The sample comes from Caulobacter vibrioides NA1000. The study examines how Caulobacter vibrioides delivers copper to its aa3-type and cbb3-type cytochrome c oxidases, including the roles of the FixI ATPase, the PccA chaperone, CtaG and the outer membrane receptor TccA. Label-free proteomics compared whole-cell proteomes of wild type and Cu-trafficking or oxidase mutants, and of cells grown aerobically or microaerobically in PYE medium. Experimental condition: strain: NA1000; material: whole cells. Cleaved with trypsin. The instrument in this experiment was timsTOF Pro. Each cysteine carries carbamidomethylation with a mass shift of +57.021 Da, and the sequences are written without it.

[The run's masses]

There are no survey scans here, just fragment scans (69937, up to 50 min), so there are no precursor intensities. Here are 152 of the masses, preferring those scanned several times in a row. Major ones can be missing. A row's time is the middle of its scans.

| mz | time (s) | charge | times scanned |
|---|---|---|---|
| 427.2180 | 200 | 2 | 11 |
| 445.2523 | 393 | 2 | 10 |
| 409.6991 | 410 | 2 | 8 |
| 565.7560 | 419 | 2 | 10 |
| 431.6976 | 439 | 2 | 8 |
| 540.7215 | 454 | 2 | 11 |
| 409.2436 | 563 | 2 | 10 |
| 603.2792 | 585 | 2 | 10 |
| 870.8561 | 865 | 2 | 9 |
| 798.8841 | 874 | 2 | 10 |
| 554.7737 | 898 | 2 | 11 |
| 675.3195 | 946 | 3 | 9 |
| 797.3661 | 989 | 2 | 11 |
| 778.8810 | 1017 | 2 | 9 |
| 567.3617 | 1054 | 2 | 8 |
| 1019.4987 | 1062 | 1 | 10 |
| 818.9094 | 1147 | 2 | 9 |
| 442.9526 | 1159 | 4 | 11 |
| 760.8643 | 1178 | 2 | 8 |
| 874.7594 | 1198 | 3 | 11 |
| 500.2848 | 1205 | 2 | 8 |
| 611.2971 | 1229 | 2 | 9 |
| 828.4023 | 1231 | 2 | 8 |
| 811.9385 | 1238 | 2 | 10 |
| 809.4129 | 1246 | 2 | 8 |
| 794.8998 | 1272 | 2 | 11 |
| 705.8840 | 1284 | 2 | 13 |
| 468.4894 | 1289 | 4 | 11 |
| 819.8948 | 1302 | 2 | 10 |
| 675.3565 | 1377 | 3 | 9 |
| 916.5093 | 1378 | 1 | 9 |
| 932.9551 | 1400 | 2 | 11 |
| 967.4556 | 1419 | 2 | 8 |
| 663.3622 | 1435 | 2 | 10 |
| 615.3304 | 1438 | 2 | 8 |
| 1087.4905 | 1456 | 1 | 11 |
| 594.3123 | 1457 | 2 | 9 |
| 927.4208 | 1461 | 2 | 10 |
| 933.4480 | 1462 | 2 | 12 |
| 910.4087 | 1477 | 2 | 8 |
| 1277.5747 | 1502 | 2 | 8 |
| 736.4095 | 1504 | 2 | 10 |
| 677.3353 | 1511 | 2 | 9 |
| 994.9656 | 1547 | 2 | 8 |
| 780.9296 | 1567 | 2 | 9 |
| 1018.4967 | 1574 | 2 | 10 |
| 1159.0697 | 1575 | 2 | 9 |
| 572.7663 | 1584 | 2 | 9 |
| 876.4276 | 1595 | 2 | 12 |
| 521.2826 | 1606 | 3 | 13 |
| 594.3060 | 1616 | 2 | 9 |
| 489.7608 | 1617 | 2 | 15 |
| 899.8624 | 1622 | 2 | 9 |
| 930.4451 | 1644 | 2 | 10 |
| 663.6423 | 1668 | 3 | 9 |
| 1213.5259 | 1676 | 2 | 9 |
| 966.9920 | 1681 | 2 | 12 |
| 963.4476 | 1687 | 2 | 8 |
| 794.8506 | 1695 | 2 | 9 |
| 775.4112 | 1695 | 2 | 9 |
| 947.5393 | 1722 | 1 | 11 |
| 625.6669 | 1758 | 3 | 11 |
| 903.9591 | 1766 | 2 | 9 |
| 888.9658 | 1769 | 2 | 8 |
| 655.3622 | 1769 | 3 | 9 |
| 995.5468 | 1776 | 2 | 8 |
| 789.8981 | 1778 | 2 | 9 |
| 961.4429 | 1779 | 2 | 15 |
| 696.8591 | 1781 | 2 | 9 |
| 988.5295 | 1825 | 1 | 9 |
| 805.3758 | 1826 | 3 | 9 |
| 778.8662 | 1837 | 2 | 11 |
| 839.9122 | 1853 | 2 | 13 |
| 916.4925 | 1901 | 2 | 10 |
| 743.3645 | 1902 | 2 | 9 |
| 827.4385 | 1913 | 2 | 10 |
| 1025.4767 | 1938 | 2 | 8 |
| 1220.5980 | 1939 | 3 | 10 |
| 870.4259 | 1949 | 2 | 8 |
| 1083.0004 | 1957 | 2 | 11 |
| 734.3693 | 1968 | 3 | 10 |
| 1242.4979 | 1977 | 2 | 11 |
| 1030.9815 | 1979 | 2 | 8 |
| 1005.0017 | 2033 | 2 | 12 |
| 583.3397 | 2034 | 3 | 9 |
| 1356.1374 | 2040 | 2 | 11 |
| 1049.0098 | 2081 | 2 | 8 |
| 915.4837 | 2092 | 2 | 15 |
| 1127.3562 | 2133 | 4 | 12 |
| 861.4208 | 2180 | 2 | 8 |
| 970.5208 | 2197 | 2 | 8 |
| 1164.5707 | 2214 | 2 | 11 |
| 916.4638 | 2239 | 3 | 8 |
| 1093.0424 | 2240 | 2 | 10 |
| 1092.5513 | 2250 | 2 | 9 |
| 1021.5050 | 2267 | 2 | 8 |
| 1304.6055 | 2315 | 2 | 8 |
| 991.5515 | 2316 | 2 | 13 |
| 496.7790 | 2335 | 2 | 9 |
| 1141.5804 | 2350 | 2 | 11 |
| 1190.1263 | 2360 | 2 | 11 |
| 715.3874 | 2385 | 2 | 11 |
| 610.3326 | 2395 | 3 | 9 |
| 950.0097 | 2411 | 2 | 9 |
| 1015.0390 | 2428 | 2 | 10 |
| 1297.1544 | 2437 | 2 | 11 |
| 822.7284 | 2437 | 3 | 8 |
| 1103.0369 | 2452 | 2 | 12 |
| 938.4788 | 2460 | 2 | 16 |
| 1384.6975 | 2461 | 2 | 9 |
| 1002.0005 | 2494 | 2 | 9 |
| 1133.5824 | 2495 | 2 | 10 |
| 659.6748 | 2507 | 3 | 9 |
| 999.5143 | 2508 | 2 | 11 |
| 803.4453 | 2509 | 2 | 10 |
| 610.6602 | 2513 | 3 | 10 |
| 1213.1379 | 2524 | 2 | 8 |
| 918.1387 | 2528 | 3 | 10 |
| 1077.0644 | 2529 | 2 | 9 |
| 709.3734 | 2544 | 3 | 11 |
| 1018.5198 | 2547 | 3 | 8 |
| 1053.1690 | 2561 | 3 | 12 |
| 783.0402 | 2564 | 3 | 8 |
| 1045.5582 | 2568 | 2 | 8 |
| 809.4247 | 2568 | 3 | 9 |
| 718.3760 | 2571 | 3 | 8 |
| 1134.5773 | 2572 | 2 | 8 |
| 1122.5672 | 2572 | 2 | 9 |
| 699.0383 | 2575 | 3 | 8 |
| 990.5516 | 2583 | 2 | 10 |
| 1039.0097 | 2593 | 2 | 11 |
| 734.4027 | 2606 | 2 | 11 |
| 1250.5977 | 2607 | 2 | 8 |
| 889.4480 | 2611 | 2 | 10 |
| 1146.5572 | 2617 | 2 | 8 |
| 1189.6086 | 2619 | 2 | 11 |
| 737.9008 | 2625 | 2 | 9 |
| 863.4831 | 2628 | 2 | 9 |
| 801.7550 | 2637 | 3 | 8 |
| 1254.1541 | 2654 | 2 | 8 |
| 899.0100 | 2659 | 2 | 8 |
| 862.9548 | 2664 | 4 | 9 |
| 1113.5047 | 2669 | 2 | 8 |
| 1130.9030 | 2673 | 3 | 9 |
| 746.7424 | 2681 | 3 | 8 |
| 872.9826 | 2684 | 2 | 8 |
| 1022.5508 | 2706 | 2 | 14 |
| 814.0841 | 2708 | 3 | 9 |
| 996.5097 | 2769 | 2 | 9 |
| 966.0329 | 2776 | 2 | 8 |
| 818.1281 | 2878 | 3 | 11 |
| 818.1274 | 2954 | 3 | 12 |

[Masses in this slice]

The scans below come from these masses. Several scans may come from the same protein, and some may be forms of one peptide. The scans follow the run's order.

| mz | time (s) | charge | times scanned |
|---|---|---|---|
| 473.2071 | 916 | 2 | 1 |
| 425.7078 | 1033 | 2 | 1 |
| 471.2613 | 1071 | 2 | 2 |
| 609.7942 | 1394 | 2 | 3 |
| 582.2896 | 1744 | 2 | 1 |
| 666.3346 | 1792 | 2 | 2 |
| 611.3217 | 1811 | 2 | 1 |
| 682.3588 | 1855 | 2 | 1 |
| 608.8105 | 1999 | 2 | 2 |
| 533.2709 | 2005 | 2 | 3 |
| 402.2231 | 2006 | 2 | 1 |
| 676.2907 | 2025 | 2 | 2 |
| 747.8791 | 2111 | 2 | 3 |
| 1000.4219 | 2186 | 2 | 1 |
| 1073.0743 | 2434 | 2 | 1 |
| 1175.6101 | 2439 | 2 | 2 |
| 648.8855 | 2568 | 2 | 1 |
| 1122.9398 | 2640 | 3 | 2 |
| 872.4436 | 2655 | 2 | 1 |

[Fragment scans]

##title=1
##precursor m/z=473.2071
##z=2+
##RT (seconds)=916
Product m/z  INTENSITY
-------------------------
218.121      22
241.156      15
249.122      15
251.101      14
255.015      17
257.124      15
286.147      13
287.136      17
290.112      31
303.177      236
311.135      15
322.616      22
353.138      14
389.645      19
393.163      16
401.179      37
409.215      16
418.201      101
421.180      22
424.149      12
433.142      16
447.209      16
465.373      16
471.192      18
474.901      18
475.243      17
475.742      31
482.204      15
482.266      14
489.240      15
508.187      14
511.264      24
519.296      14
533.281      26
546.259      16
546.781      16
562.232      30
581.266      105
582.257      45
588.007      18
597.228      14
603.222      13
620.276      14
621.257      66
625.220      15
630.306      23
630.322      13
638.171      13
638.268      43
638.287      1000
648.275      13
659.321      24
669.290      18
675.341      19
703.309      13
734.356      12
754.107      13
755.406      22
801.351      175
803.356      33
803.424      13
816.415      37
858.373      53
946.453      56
Proposed peptides: {"SGYGYDQR": 0.99}
From: Myo-inositol 2-dehydrogenase IdhA (idhA, A0A0H3C7V9)
Interpreted peaks: y(2)-NH3 (286.147), b(3)-H2O (290.112), y(2) (303.177), y(5)-NH3²⁺ (311.135), y(6)²⁺ (401.179), y(3) (418.201), y(7)-NH3²⁺ (421.180), y(4) (581.266), y(5)-H2O (620.276), y(5)-NH3 (621.257), b(6)-H2O (625.220), y(5) (638.287), y(6) (801.351), y(7) (858.373)

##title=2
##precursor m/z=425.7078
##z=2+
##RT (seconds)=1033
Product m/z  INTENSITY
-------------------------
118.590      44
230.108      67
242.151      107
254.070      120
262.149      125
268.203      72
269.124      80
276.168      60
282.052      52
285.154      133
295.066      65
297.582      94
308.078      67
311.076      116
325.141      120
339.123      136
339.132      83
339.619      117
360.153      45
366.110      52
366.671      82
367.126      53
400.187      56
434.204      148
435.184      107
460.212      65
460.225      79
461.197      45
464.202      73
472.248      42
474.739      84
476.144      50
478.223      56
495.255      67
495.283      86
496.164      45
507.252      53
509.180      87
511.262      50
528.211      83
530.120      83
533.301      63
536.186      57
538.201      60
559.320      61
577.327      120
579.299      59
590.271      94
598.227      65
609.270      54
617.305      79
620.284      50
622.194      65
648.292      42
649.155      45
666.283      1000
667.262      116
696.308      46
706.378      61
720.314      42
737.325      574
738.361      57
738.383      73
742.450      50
Proposed peptides: {"LAGMTDSR": 0.99}
From: Porphyromonas-type peptidyl-arginine deiminase (CCNA_00211, A0A0H3C5E1)
Interpreted peaks: b(3) (242.151), y(2) (262.149), y(3)-NH3 (360.153), y(4)-H2O (460.212), y(4)-NH3 (461.197), y(4) (478.223), y(5) (609.270), y(6) (666.283), y(7) (737.325)

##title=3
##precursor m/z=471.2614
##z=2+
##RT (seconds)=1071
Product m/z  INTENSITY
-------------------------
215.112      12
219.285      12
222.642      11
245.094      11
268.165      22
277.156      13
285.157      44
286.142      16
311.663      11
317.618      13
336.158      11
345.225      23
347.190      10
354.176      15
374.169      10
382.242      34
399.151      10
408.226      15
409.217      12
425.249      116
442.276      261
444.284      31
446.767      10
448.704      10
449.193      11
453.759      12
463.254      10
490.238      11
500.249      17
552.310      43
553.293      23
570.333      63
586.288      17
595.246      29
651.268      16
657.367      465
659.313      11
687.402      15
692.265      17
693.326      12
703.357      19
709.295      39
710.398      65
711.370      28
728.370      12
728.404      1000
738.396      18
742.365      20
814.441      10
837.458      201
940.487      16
Proposed peptides: {"NVASQPGLR": 0.99}
From: Myo-inositol 2-dehydrogenase IdhA (idhA, A0A0H3C7V9)
Interpreted peaks: internal PGL (268.165), y(5)-NH3²⁺ (277.156), b(3) (285.157), y(3) (345.225), b(4)-H2O (354.176), y(4)-NH3 (425.249), y(4) (442.276), b(5) (500.249), y(5) (570.333), y(6) (657.367), y(7)-H2O (710.398), y(7)-NH3 (711.370), y(7) (728.404)

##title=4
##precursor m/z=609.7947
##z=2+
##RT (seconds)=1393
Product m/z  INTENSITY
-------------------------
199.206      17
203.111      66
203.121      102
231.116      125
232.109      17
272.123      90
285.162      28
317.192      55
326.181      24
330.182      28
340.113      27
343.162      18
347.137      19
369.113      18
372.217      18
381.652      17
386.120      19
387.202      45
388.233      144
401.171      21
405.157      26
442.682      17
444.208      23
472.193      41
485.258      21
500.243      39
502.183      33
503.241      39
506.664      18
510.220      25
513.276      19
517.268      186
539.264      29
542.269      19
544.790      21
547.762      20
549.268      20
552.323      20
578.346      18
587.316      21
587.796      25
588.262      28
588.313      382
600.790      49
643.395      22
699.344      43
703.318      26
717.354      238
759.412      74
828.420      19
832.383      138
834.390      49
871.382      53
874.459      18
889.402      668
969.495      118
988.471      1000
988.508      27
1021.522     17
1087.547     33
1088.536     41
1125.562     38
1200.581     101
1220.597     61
Proposed peptides: {"MVVGDEAEAAAR": 0.99}
From: Porphyromonas-type peptidyl-arginine deiminase (CCNA_00211, A0A0H3C5E1)
Interpreted peaks: a(2) (203.121), b(2) (231.116), internal VGD (272.123), y(3) (317.192), b(3) (330.182), internal AEAA (343.162), b(4) (387.202), y(4) (388.233), internal VGDE (401.171), y(5)-NH3 (500.243), y(5) (517.268), y(6) (588.313), prec-H2O²⁺ (600.790), y(7)-H2O (699.344), y(7) (717.354), y(8) (832.383), y(9)-H2O (871.382), y(9) (889.402), y(10) (988.471), y(11) (1087.547)

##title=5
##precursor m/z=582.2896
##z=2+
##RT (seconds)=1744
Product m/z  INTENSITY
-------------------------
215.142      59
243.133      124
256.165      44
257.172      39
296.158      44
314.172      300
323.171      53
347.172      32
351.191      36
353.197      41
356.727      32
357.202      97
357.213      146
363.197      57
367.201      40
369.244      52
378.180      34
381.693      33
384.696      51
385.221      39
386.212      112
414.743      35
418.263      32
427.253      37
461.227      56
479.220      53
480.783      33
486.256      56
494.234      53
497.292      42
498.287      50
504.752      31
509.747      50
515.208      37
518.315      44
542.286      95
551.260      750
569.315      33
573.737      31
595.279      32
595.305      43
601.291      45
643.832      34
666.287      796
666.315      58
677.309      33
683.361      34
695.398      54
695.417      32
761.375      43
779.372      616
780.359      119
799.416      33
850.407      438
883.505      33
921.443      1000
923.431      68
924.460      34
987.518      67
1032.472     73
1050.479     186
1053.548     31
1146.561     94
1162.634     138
Proposed peptides: {"LEAALDGMTSR": 0.99}
From: Glycosyltransferase (CCNA_03277, A0A0H3CEG8)
Interpreted peaks: a(2) (215.142), b(2) (243.133), internal AAL (256.165), b(3)-H2O (296.158), b(3) (314.172), y(3) (363.197), b(4)-H2O (367.201), y(9)²⁺ (461.227), y(4) (494.234), b(5) (498.287), y(5) (551.260), b(6)-H2O (595.305), y(6) (666.287), y(7) (779.372), y(8) (850.407), y(9) (921.443), y(10)-H2O (1032.472), y(10) (1050.479)

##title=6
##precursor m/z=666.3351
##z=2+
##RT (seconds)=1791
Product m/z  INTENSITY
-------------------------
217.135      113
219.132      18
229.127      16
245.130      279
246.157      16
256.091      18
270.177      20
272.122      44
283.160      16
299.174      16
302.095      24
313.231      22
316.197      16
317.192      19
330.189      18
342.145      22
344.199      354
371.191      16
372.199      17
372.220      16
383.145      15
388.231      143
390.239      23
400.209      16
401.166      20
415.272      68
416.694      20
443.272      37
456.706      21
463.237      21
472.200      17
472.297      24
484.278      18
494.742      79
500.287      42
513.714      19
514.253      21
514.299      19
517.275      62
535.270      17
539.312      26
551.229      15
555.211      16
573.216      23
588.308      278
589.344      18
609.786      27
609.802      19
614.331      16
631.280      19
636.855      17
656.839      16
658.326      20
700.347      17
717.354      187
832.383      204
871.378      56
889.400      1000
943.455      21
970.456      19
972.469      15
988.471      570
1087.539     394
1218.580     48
Relative to scan 4, the neutral mass is about 113.08 Da heavier. The peaks in common include scan 4's y(4), y(5), y(6), y(7), y(8), y(9), y(10) and y(11). Moved by the same mass: scan 4's b(2) to 344.199 (b(3) here), b(3) to 443.272 (b(4) here), b(4) to 500.287 (b(5) here).
Proposed peptides: {"LMVVGDEAEAAAR": 0.99}
From: Porphyromonas-type peptidyl-arginine deiminase (CCNA_00211, A0A0H3C5E1)
Interpreted peaks: a(2) (217.135), y(2)-NH3 (229.127), b(2) (245.130), y(2) (246.157), internal VGD (272.122), y(3) (317.192), b(3) (344.199), internal VVGD (371.191), y(4) (388.231), internal VGDE (401.166), a(4) (415.272), y(8)²⁺ (416.694), b(4) (443.272), a(5) (472.297), y(10)²⁺ (494.742), b(5) (500.287), y(5) (517.275), y(11)-H2O²⁺ (535.270), y(6) (588.308), y(12)²⁺ (609.786), y(7) (717.354), y(8) (832.383), y(9)-H2O (871.378), y(9) (889.400), y(10)-H2O (970.456), y(10) (988.471), y(11) (1087.539), y(12) (1218.580)

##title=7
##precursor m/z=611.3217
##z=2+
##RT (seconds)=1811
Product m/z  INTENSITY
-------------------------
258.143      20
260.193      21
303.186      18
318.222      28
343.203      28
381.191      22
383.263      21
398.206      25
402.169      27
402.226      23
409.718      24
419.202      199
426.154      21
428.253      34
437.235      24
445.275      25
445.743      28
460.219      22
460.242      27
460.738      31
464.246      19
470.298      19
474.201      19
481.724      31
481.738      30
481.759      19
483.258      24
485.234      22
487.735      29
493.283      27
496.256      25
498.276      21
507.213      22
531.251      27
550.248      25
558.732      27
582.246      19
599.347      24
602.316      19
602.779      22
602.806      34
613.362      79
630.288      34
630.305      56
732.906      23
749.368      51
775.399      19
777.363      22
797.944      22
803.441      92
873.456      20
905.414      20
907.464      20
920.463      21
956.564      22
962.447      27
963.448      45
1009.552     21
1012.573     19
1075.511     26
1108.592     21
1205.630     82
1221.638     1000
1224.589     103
Proposed peptides: {"RFDPNFQGLK": 0.99}
From: Myo-inositol 2-dehydrogenase IdhA (idhA, A0A0H3C7V9)
Interpreted peaks: y(2) (260.193), y(7)²⁺ (402.226), b(3) (419.202), y(4)-NH3 (428.253), y(4) (445.275), b(8)²⁺ (481.724), prec-H2O²⁺ (602.316), prec-NH3²⁺ (602.806), b(5) (630.305), a(6) (749.368), b(6) (777.363), y(7) (803.441), b(7) (905.414), b(8) (962.447), b(9) (1075.511), prec (1221.638)

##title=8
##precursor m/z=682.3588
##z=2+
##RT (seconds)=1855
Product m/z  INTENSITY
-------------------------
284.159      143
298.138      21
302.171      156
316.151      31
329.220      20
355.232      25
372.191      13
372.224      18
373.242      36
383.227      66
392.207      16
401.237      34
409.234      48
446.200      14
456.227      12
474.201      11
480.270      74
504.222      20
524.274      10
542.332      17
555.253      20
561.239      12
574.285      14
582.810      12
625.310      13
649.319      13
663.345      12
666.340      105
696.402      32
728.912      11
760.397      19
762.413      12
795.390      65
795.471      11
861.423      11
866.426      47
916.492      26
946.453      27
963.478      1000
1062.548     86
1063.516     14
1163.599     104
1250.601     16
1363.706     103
Proposed peptides: {"TVTVPAEWAPHR": 0.99}
From: Porphyromonas-type peptidyl-arginine deiminase (CCNA_00211, A0A0H3C5E1)
Interpreted peaks: b(3)-H2O (284.159), internal PAE (298.138), b(3) (302.171), a(4) (373.242), b(4)-H2O (383.227), y(3)-NH3 (392.207), b(4) (401.237), y(3) (409.234), y(4) (480.270), internal PAEWA (555.253), y(5)-NH3 (649.319), y(5) (666.340), y(6) (795.390), y(7) (866.426), y(8)-NH3 (946.453), y(8) (963.478), y(9) (1062.548), y(10) (1163.599), prec (1363.706)
Probable co-eluting peptide: LSDMGVAM(+15.99)GLQPK [z=2] - b(3) (316.151), y(3) (372.224), y(5) (542.332), y(7) (760.397), y(9) (916.492)

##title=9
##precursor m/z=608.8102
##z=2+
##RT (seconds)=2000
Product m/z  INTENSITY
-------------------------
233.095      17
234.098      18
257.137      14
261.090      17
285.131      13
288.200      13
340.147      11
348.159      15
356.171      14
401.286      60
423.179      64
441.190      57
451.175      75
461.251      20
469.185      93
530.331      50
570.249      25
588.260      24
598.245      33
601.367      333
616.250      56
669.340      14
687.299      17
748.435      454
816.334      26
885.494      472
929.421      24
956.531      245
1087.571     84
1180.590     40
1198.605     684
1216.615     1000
Proposed peptides: {"EMAHFAEIIR": 0.99}
From: Myo-inositol 2-dehydrogenase IdhA (idhA, A0A0H3C7V9)
Interpreted peaks: a(2) (233.095), b(2) (261.090), y(2) (288.200), internal MAH (340.147), internal AHF (356.171), y(3) (401.286), a(4) (441.190), b(4)-H2O (451.175), b(4) (469.185), y(4) (530.331), a(5) (588.260), b(5)-H2O (598.245), y(5) (601.367), b(5) (616.250), y(6) (748.435), b(7) (816.334), y(7) (885.494), b(8) (929.421), y(8) (956.531), y(9) (1087.571), prec (1216.615)

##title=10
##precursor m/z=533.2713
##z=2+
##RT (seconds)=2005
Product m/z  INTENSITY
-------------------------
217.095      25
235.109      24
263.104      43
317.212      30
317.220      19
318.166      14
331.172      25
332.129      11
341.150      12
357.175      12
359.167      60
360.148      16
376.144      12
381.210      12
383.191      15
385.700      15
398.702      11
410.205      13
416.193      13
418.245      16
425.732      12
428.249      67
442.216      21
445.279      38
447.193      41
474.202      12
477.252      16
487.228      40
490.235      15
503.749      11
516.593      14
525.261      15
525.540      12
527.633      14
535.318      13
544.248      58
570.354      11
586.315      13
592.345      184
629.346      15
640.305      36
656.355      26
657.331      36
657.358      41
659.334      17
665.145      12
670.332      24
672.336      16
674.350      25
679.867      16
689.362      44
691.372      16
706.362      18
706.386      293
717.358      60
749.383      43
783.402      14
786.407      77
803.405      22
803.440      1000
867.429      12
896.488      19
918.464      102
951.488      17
Against scan 7, the neutral mass is about 156.10 Da lighter. The peaks in common include scan 7's y(4) and y(7). Shifted by that mass: that scan's b(3) to 263.104 (b(2) here), b(5) to 474.202 (b(4) here).
Proposed peptides: {"FDPNFQGLK": 0.99}
From: Myo-inositol 2-dehydrogenase IdhA (idhA, A0A0H3C7V9)
Interpreted peaks: a(2) (235.109), b(2) (263.104), y(3) (317.220), y(4)-NH3 (428.249), y(4) (445.279), b(4) (474.202), internal PNFQ (487.228), y(5) (592.345), y(6)-NH3 (689.362), y(6) (706.386), y(7)-NH3 (786.407), y(7) (803.440), y(8) (918.464)

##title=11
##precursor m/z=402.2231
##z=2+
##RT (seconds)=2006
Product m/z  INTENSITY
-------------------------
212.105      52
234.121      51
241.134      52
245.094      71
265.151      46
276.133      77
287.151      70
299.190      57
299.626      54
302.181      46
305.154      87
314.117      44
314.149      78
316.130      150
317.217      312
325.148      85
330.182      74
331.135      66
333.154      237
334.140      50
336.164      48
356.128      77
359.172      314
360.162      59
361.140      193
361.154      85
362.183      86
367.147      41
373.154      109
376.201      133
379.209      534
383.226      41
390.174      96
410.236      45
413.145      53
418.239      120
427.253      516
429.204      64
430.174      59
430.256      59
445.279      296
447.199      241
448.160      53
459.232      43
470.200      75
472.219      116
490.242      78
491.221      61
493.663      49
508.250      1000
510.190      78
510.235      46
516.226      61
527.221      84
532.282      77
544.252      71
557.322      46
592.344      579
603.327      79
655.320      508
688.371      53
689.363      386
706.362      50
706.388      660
Against scan 10, the neutral mass is about 262.10 Da lighter. Shared peaks include scan 10's y(3), y(4), y(5) and y(6). Moved by the same mass: scan 10's b(4) to 212.105 (b(2) here).
Proposed peptides: {"PNFQGLK": 0.98}
From: Myo-inositol 2-dehydrogenase IdhA (idhA, A0A0H3C7V9)
Interpreted peaks: b(2) (212.105), y(3) (317.217), internal FQG (333.154), b(3) (359.172), y(4) (445.279), internal NFQG (447.199), b(4)-NH3 (470.200), b(5)-NH3 (527.221), b(5) (544.252), y(5) (592.344), y(6)-NH3 (689.363), y(6) (706.388)

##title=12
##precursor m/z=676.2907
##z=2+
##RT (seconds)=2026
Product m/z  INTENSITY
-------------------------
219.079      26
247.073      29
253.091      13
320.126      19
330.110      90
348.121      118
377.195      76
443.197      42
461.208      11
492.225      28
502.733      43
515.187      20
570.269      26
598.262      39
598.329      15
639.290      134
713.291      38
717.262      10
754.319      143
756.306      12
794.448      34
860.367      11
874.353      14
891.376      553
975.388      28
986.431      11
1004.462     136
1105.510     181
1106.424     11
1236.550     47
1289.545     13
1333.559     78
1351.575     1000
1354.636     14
Proposed peptides: {"DMTIHDFDMAR": 0.99}
From: Myo-inositol 2-dehydrogenase IdhA (idhA, A0A0H3C7V9)
Interpreted peaks: a(2) (219.079), b(2) (247.073), internal HD (253.091), a(3) (320.126), b(3)-H2O (330.110), b(3) (348.121), y(3) (377.195), b(4)-H2O (443.197), b(4) (461.208), y(4) (492.225), y(8)²⁺ (502.733), internal HDFD (515.187), a(5) (570.269), b(5) (598.262), y(5) (639.290), b(6) (713.291), y(6) (754.319), b(7) (860.367), y(7)-NH3 (874.353), y(7) (891.376), b(8) (975.388), y(8) (1004.462), y(9) (1105.510), b(9) (1106.424), y(10) (1236.550), prec (1351.575)

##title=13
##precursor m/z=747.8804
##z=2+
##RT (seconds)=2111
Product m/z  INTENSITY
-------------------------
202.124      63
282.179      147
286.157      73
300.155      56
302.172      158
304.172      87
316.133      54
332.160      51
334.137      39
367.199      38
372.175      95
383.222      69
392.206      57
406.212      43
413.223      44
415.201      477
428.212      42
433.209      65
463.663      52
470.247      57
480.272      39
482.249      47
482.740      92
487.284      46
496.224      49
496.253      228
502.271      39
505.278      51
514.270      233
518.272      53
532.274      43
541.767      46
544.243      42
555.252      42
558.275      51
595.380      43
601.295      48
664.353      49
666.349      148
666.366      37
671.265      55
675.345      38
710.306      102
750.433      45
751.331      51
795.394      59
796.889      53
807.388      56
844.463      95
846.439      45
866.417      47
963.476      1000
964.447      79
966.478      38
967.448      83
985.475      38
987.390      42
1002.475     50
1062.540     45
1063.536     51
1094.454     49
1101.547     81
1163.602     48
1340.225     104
Against scan 8, this peptide measures about 131.04 Da heavier. Shared peaks include scan 8's y(4), y(5), y(6), y(7), y(8), y(9) and y(10). Shifted by that mass: that scan's b(3) to 433.209 (b(4) here), b(4) to 532.274 (b(5) here).
Proposed peptides: {"MTVTVPAEWAPHR": 0.99}
From: Porphyromonas-type peptidyl-arginine deiminase (CCNA_00211, A0A0H3C5E1)
Interpreted peaks: internal TVT (302.172), a(3) (304.172), b(3) (332.160), y(3)-NH3 (392.206), b(4)-H2O (415.201), b(4) (433.209), y(4) (480.272), y(8)²⁺ (482.249), b(5)-H2O (514.270), b(5) (532.274), internal PAEWA (555.252), y(5) (666.349), y(6) (795.394), y(7) (866.417), y(8) (963.476), y(9) (1062.540), y(9) 13C (1063.536), y(10) (1163.602)

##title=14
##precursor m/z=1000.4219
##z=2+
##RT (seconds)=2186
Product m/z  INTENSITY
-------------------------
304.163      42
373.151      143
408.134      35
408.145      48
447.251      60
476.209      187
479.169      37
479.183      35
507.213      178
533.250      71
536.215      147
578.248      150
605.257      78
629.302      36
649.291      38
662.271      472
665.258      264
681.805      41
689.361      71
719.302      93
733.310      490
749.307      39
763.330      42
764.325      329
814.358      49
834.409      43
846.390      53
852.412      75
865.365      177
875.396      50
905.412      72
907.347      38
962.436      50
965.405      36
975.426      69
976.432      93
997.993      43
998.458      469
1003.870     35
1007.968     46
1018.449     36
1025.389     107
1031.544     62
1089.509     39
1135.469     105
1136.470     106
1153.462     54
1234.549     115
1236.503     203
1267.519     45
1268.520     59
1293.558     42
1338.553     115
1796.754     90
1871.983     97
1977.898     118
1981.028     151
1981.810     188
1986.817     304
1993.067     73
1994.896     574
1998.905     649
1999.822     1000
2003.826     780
Proposed peptides: {"AWDYEVTCEIAGEGDER": 0.99}
From: Glycosyltransferase (CCNA_03277, A0A0H3CEG8)
Interpreted peaks: y(2) (304.163), b(3) (373.151), y(4) (476.209), b(4) (536.215), y(5) (605.257), y(6) (662.271), b(5) (665.258), y(7) (733.310), b(6) (764.325), y(14)²⁺ (814.358), y(8) (846.390), b(7) (865.365), y(9) (975.426), b(8) (1025.389), y(10) (1135.469), y(10) 13C (1136.470), y(11) (1236.503), b(10) (1267.519), b(10) 13C (1268.520), b(11) (1338.553), prec (1999.822)

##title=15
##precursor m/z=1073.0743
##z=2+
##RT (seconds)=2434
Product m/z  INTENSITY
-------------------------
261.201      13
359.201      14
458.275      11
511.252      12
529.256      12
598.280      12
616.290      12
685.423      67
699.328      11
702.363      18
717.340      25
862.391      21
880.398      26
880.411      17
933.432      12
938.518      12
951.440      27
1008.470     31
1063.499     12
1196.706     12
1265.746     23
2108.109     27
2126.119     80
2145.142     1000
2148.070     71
Proposed peptides: {"APTATSSTYAGPIELPTGAVLK": 0.90}
From: beta-N-acetylhexosaminidase (CCNA_00456, A0A0H3C3S4)
Interpreted peaks: b(6)-H2O (511.252), b(6) (529.256), b(7)-H2O (598.280), b(7) (616.290), y(7) (685.423), b(8)-H2O (699.328), b(8) (717.340), b(9)-H2O (862.391), b(9) (880.411), b(10)-H2O (933.432), y(19)²⁺ (938.518), b(10) (951.440), b(11) (1008.470), y(13) (1265.746), prec (2145.142)

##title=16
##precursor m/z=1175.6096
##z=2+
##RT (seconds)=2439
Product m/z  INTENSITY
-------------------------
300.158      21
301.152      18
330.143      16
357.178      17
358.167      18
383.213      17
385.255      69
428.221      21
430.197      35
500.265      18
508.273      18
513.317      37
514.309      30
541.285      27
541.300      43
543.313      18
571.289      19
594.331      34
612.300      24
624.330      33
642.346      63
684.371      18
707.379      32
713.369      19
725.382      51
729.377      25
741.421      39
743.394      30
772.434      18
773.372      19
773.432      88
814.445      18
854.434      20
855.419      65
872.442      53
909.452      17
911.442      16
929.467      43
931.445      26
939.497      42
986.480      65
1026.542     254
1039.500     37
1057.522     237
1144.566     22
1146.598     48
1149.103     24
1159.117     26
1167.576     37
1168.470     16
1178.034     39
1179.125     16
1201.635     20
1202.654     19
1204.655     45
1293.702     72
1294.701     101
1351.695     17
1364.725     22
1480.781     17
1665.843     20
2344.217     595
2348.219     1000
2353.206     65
Proposed peptides: {"ADAAVLTTEGGAPAVPMGLDQPLR": 0.98}
From: Trypsin-like peptidase (CCNA_00135, A0A0H3C3U5)
Interpreted peaks: internal LDQ (357.178), y(3) (385.255), b(5) (428.221), y(4) (513.317), b(6) (541.300), b(7)-H2O (624.330), b(7) (642.346), b(8)-H2O (725.382), y(6) (741.421), b(8) (743.394), b(9)-H2O (854.434), b(9) (872.442), b(10)-H2O (911.442), b(10) (929.467), b(11) (986.480), y(9) (1026.542), b(12)-H2O (1039.500), b(12) (1057.522), y(12) (1293.702), y(12) 13C (1294.701), y(13) (1364.725)

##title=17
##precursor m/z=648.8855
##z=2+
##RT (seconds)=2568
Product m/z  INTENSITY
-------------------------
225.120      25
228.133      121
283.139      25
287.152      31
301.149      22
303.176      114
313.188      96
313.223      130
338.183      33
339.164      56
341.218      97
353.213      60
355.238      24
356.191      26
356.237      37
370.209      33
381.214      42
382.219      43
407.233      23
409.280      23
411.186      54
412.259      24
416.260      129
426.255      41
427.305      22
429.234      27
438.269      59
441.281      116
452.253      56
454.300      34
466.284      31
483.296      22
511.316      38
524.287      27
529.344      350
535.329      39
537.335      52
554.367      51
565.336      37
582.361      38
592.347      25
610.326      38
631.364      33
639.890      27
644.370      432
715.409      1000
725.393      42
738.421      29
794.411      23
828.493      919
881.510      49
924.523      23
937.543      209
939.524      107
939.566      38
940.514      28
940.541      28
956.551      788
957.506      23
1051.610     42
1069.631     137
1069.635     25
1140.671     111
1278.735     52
Proposed peptides: {"GVALQLADLIQR": 0.99}
From: beta-N-acetylhexosaminidase (CCNA_00456, A0A0H3C3S4)
Interpreted peaks: b(3) (228.133), y(2) (303.176), internal ALQ (313.188), a(4) (313.223), b(4) (341.218), y(3) (416.260), b(5)-NH3 (452.253), y(4) (529.344), a(6) (554.367), b(6)-NH3 (565.336), b(6) (582.361), y(5) (644.370), y(6) (715.409), y(7) (828.493), b(9) (881.510), y(8)-NH3 (939.524), y(8) (956.551), y(9) (1069.635), y(10) (1140.671)

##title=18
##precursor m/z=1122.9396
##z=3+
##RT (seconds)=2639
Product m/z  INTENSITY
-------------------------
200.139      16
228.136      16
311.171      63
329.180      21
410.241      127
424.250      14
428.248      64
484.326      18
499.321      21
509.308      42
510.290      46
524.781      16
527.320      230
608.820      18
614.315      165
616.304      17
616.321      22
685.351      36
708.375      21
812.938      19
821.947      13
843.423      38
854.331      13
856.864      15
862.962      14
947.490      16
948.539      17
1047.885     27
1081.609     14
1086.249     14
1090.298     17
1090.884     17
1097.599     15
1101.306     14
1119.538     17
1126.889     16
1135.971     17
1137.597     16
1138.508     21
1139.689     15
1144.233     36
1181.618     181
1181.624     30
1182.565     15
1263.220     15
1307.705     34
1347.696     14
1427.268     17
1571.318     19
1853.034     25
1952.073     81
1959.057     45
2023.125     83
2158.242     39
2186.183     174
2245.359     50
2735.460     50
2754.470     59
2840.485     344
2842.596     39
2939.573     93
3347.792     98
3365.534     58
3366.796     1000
Proposed peptides: {"NITVVPEIETPGHALAPIVAYPQLGTAPPDASK": 0.90}
From: beta-N-acetylhexosaminidase (CCNA_00456, A0A0H3C3S4)
Interpreted peaks: a(2) (200.139), b(2) (228.136), b(3)-H2O (311.171), b(3) (329.180), b(4)-H2O (410.241), b(4) (428.248), a(5) (499.321), b(5)-H2O (509.308), b(5)-NH3 (510.290), b(5) (527.320), y(6) (614.315), y(7) (685.351), y(14)²⁺ (708.375), b(16)-H2O²⁺ (812.938), b(16)²⁺ (821.947), y(9) (843.423), y(17)²⁺ (862.962), y(12) (1181.618), y(26)²⁺ (1307.705), b(18) (1853.034), b(19) (1952.073), b(20) (2023.125), b(21) (2186.183), b(27)-H2O (2735.460), y(28) (2840.485), y(29) (2939.573), prec (3366.796)

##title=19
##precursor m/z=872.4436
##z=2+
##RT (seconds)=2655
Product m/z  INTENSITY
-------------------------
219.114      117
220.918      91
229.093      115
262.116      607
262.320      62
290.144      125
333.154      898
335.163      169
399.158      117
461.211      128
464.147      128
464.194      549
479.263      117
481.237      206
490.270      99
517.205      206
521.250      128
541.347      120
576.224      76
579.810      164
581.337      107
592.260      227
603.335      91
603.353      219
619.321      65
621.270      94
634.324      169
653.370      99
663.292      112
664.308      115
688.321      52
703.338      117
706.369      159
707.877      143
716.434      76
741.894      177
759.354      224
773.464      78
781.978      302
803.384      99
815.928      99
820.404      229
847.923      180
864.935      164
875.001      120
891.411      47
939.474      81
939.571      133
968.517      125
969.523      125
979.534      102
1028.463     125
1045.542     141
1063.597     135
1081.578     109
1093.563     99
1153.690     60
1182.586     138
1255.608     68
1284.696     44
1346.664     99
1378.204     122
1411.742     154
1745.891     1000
Proposed peptides: unknown

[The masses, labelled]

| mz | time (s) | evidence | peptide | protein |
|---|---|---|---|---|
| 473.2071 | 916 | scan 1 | SGYGYDQR | idhA |
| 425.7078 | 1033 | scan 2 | LAGMTDSR | Porphyromonas-type peptidyl-arginine deiminase (A0A0H3C5E1) |
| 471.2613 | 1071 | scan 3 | NVASQPGLR | idhA |
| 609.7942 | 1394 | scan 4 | MVVGDEAEAAAR | Porphyromonas-type peptidyl-arginine deiminase (A0A0H3C5E1) |
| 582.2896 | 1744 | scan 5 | LEAALDGMTSR | Glycosyltransferase (A0A0H3CEG8) |
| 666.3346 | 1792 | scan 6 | LMVVGDEAEAAAR | Porphyromonas-type peptidyl-arginine deiminase (A0A0H3C5E1) |
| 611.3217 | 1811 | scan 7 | RFDPNFQGLK | idhA |
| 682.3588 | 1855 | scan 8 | TVTVPAEWAPHR | Porphyromonas-type peptidyl-arginine deiminase (A0A0H3C5E1) |
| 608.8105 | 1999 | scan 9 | EMAHFAEIIR | idhA |
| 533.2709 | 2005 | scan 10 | FDPNFQGLK | idhA |
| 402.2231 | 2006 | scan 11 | PNFQGLK | idhA |
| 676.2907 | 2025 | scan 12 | DMTIHDFDMAR | idhA |
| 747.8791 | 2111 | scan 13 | MTVTVPAEWAPHR | Porphyromonas-type peptidyl-arginine deiminase (A0A0H3C5E1) |
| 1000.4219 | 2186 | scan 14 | AWDYEVTCEIAGEGDER | Glycosyltransferase (A0A0H3CEG8) |
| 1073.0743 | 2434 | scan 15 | APTATSSTYAGPIELPTGAVLK | beta-N-acetylhexosaminidase (A0A0H3C3S4) |
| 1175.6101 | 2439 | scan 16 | ADAAVLTTEGGAPAVPMGLDQPLR | Trypsin-like peptidase (A0A0H3C3U5) |
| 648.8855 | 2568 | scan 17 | GVALQLADLIQR | beta-N-acetylhexosaminidase (A0A0H3C3S4) |
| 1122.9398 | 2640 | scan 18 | NITVVPEIETPGHALAPIVAYPQLGTAPPDASK | beta-N-acetylhexosaminidase (A0A0H3C3S4) |
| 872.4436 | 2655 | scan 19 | unknown | - |

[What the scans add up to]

- Scans 1, 3, 7, 9, 10, 11 and 12: 7 peptides of Myo-inositol 2-dehydrogenase IdhA (idhA, A0A0H3C7V9). These scans cover residues 19-27, 122-131, 169-179, 230-237 and 285-294 of its 328 residues.
- Scans 2, 4, 6, 8 and 13: 5 peptides of Porphyromonas-type peptidyl-arginine deiminase (CCNA_00211, A0A0H3C5E1). These scans cover residues 1-13, 54-66 and 239-246 of its 335 residues.
- Scans 5 and 14: 2 peptides of Glycosyltransferase (CCNA_03277, A0A0H3CEG8). These scans cover residues 197-213 and 338-348 of its 349 residues.
- Scans 15, 17 and 18: 3 peptides of beta-N-acetylhexosaminidase (CCNA_00456, A0A0H3C3S4). These scans cover residues 64-75, 250-282 and 561-582 of its 757 residues.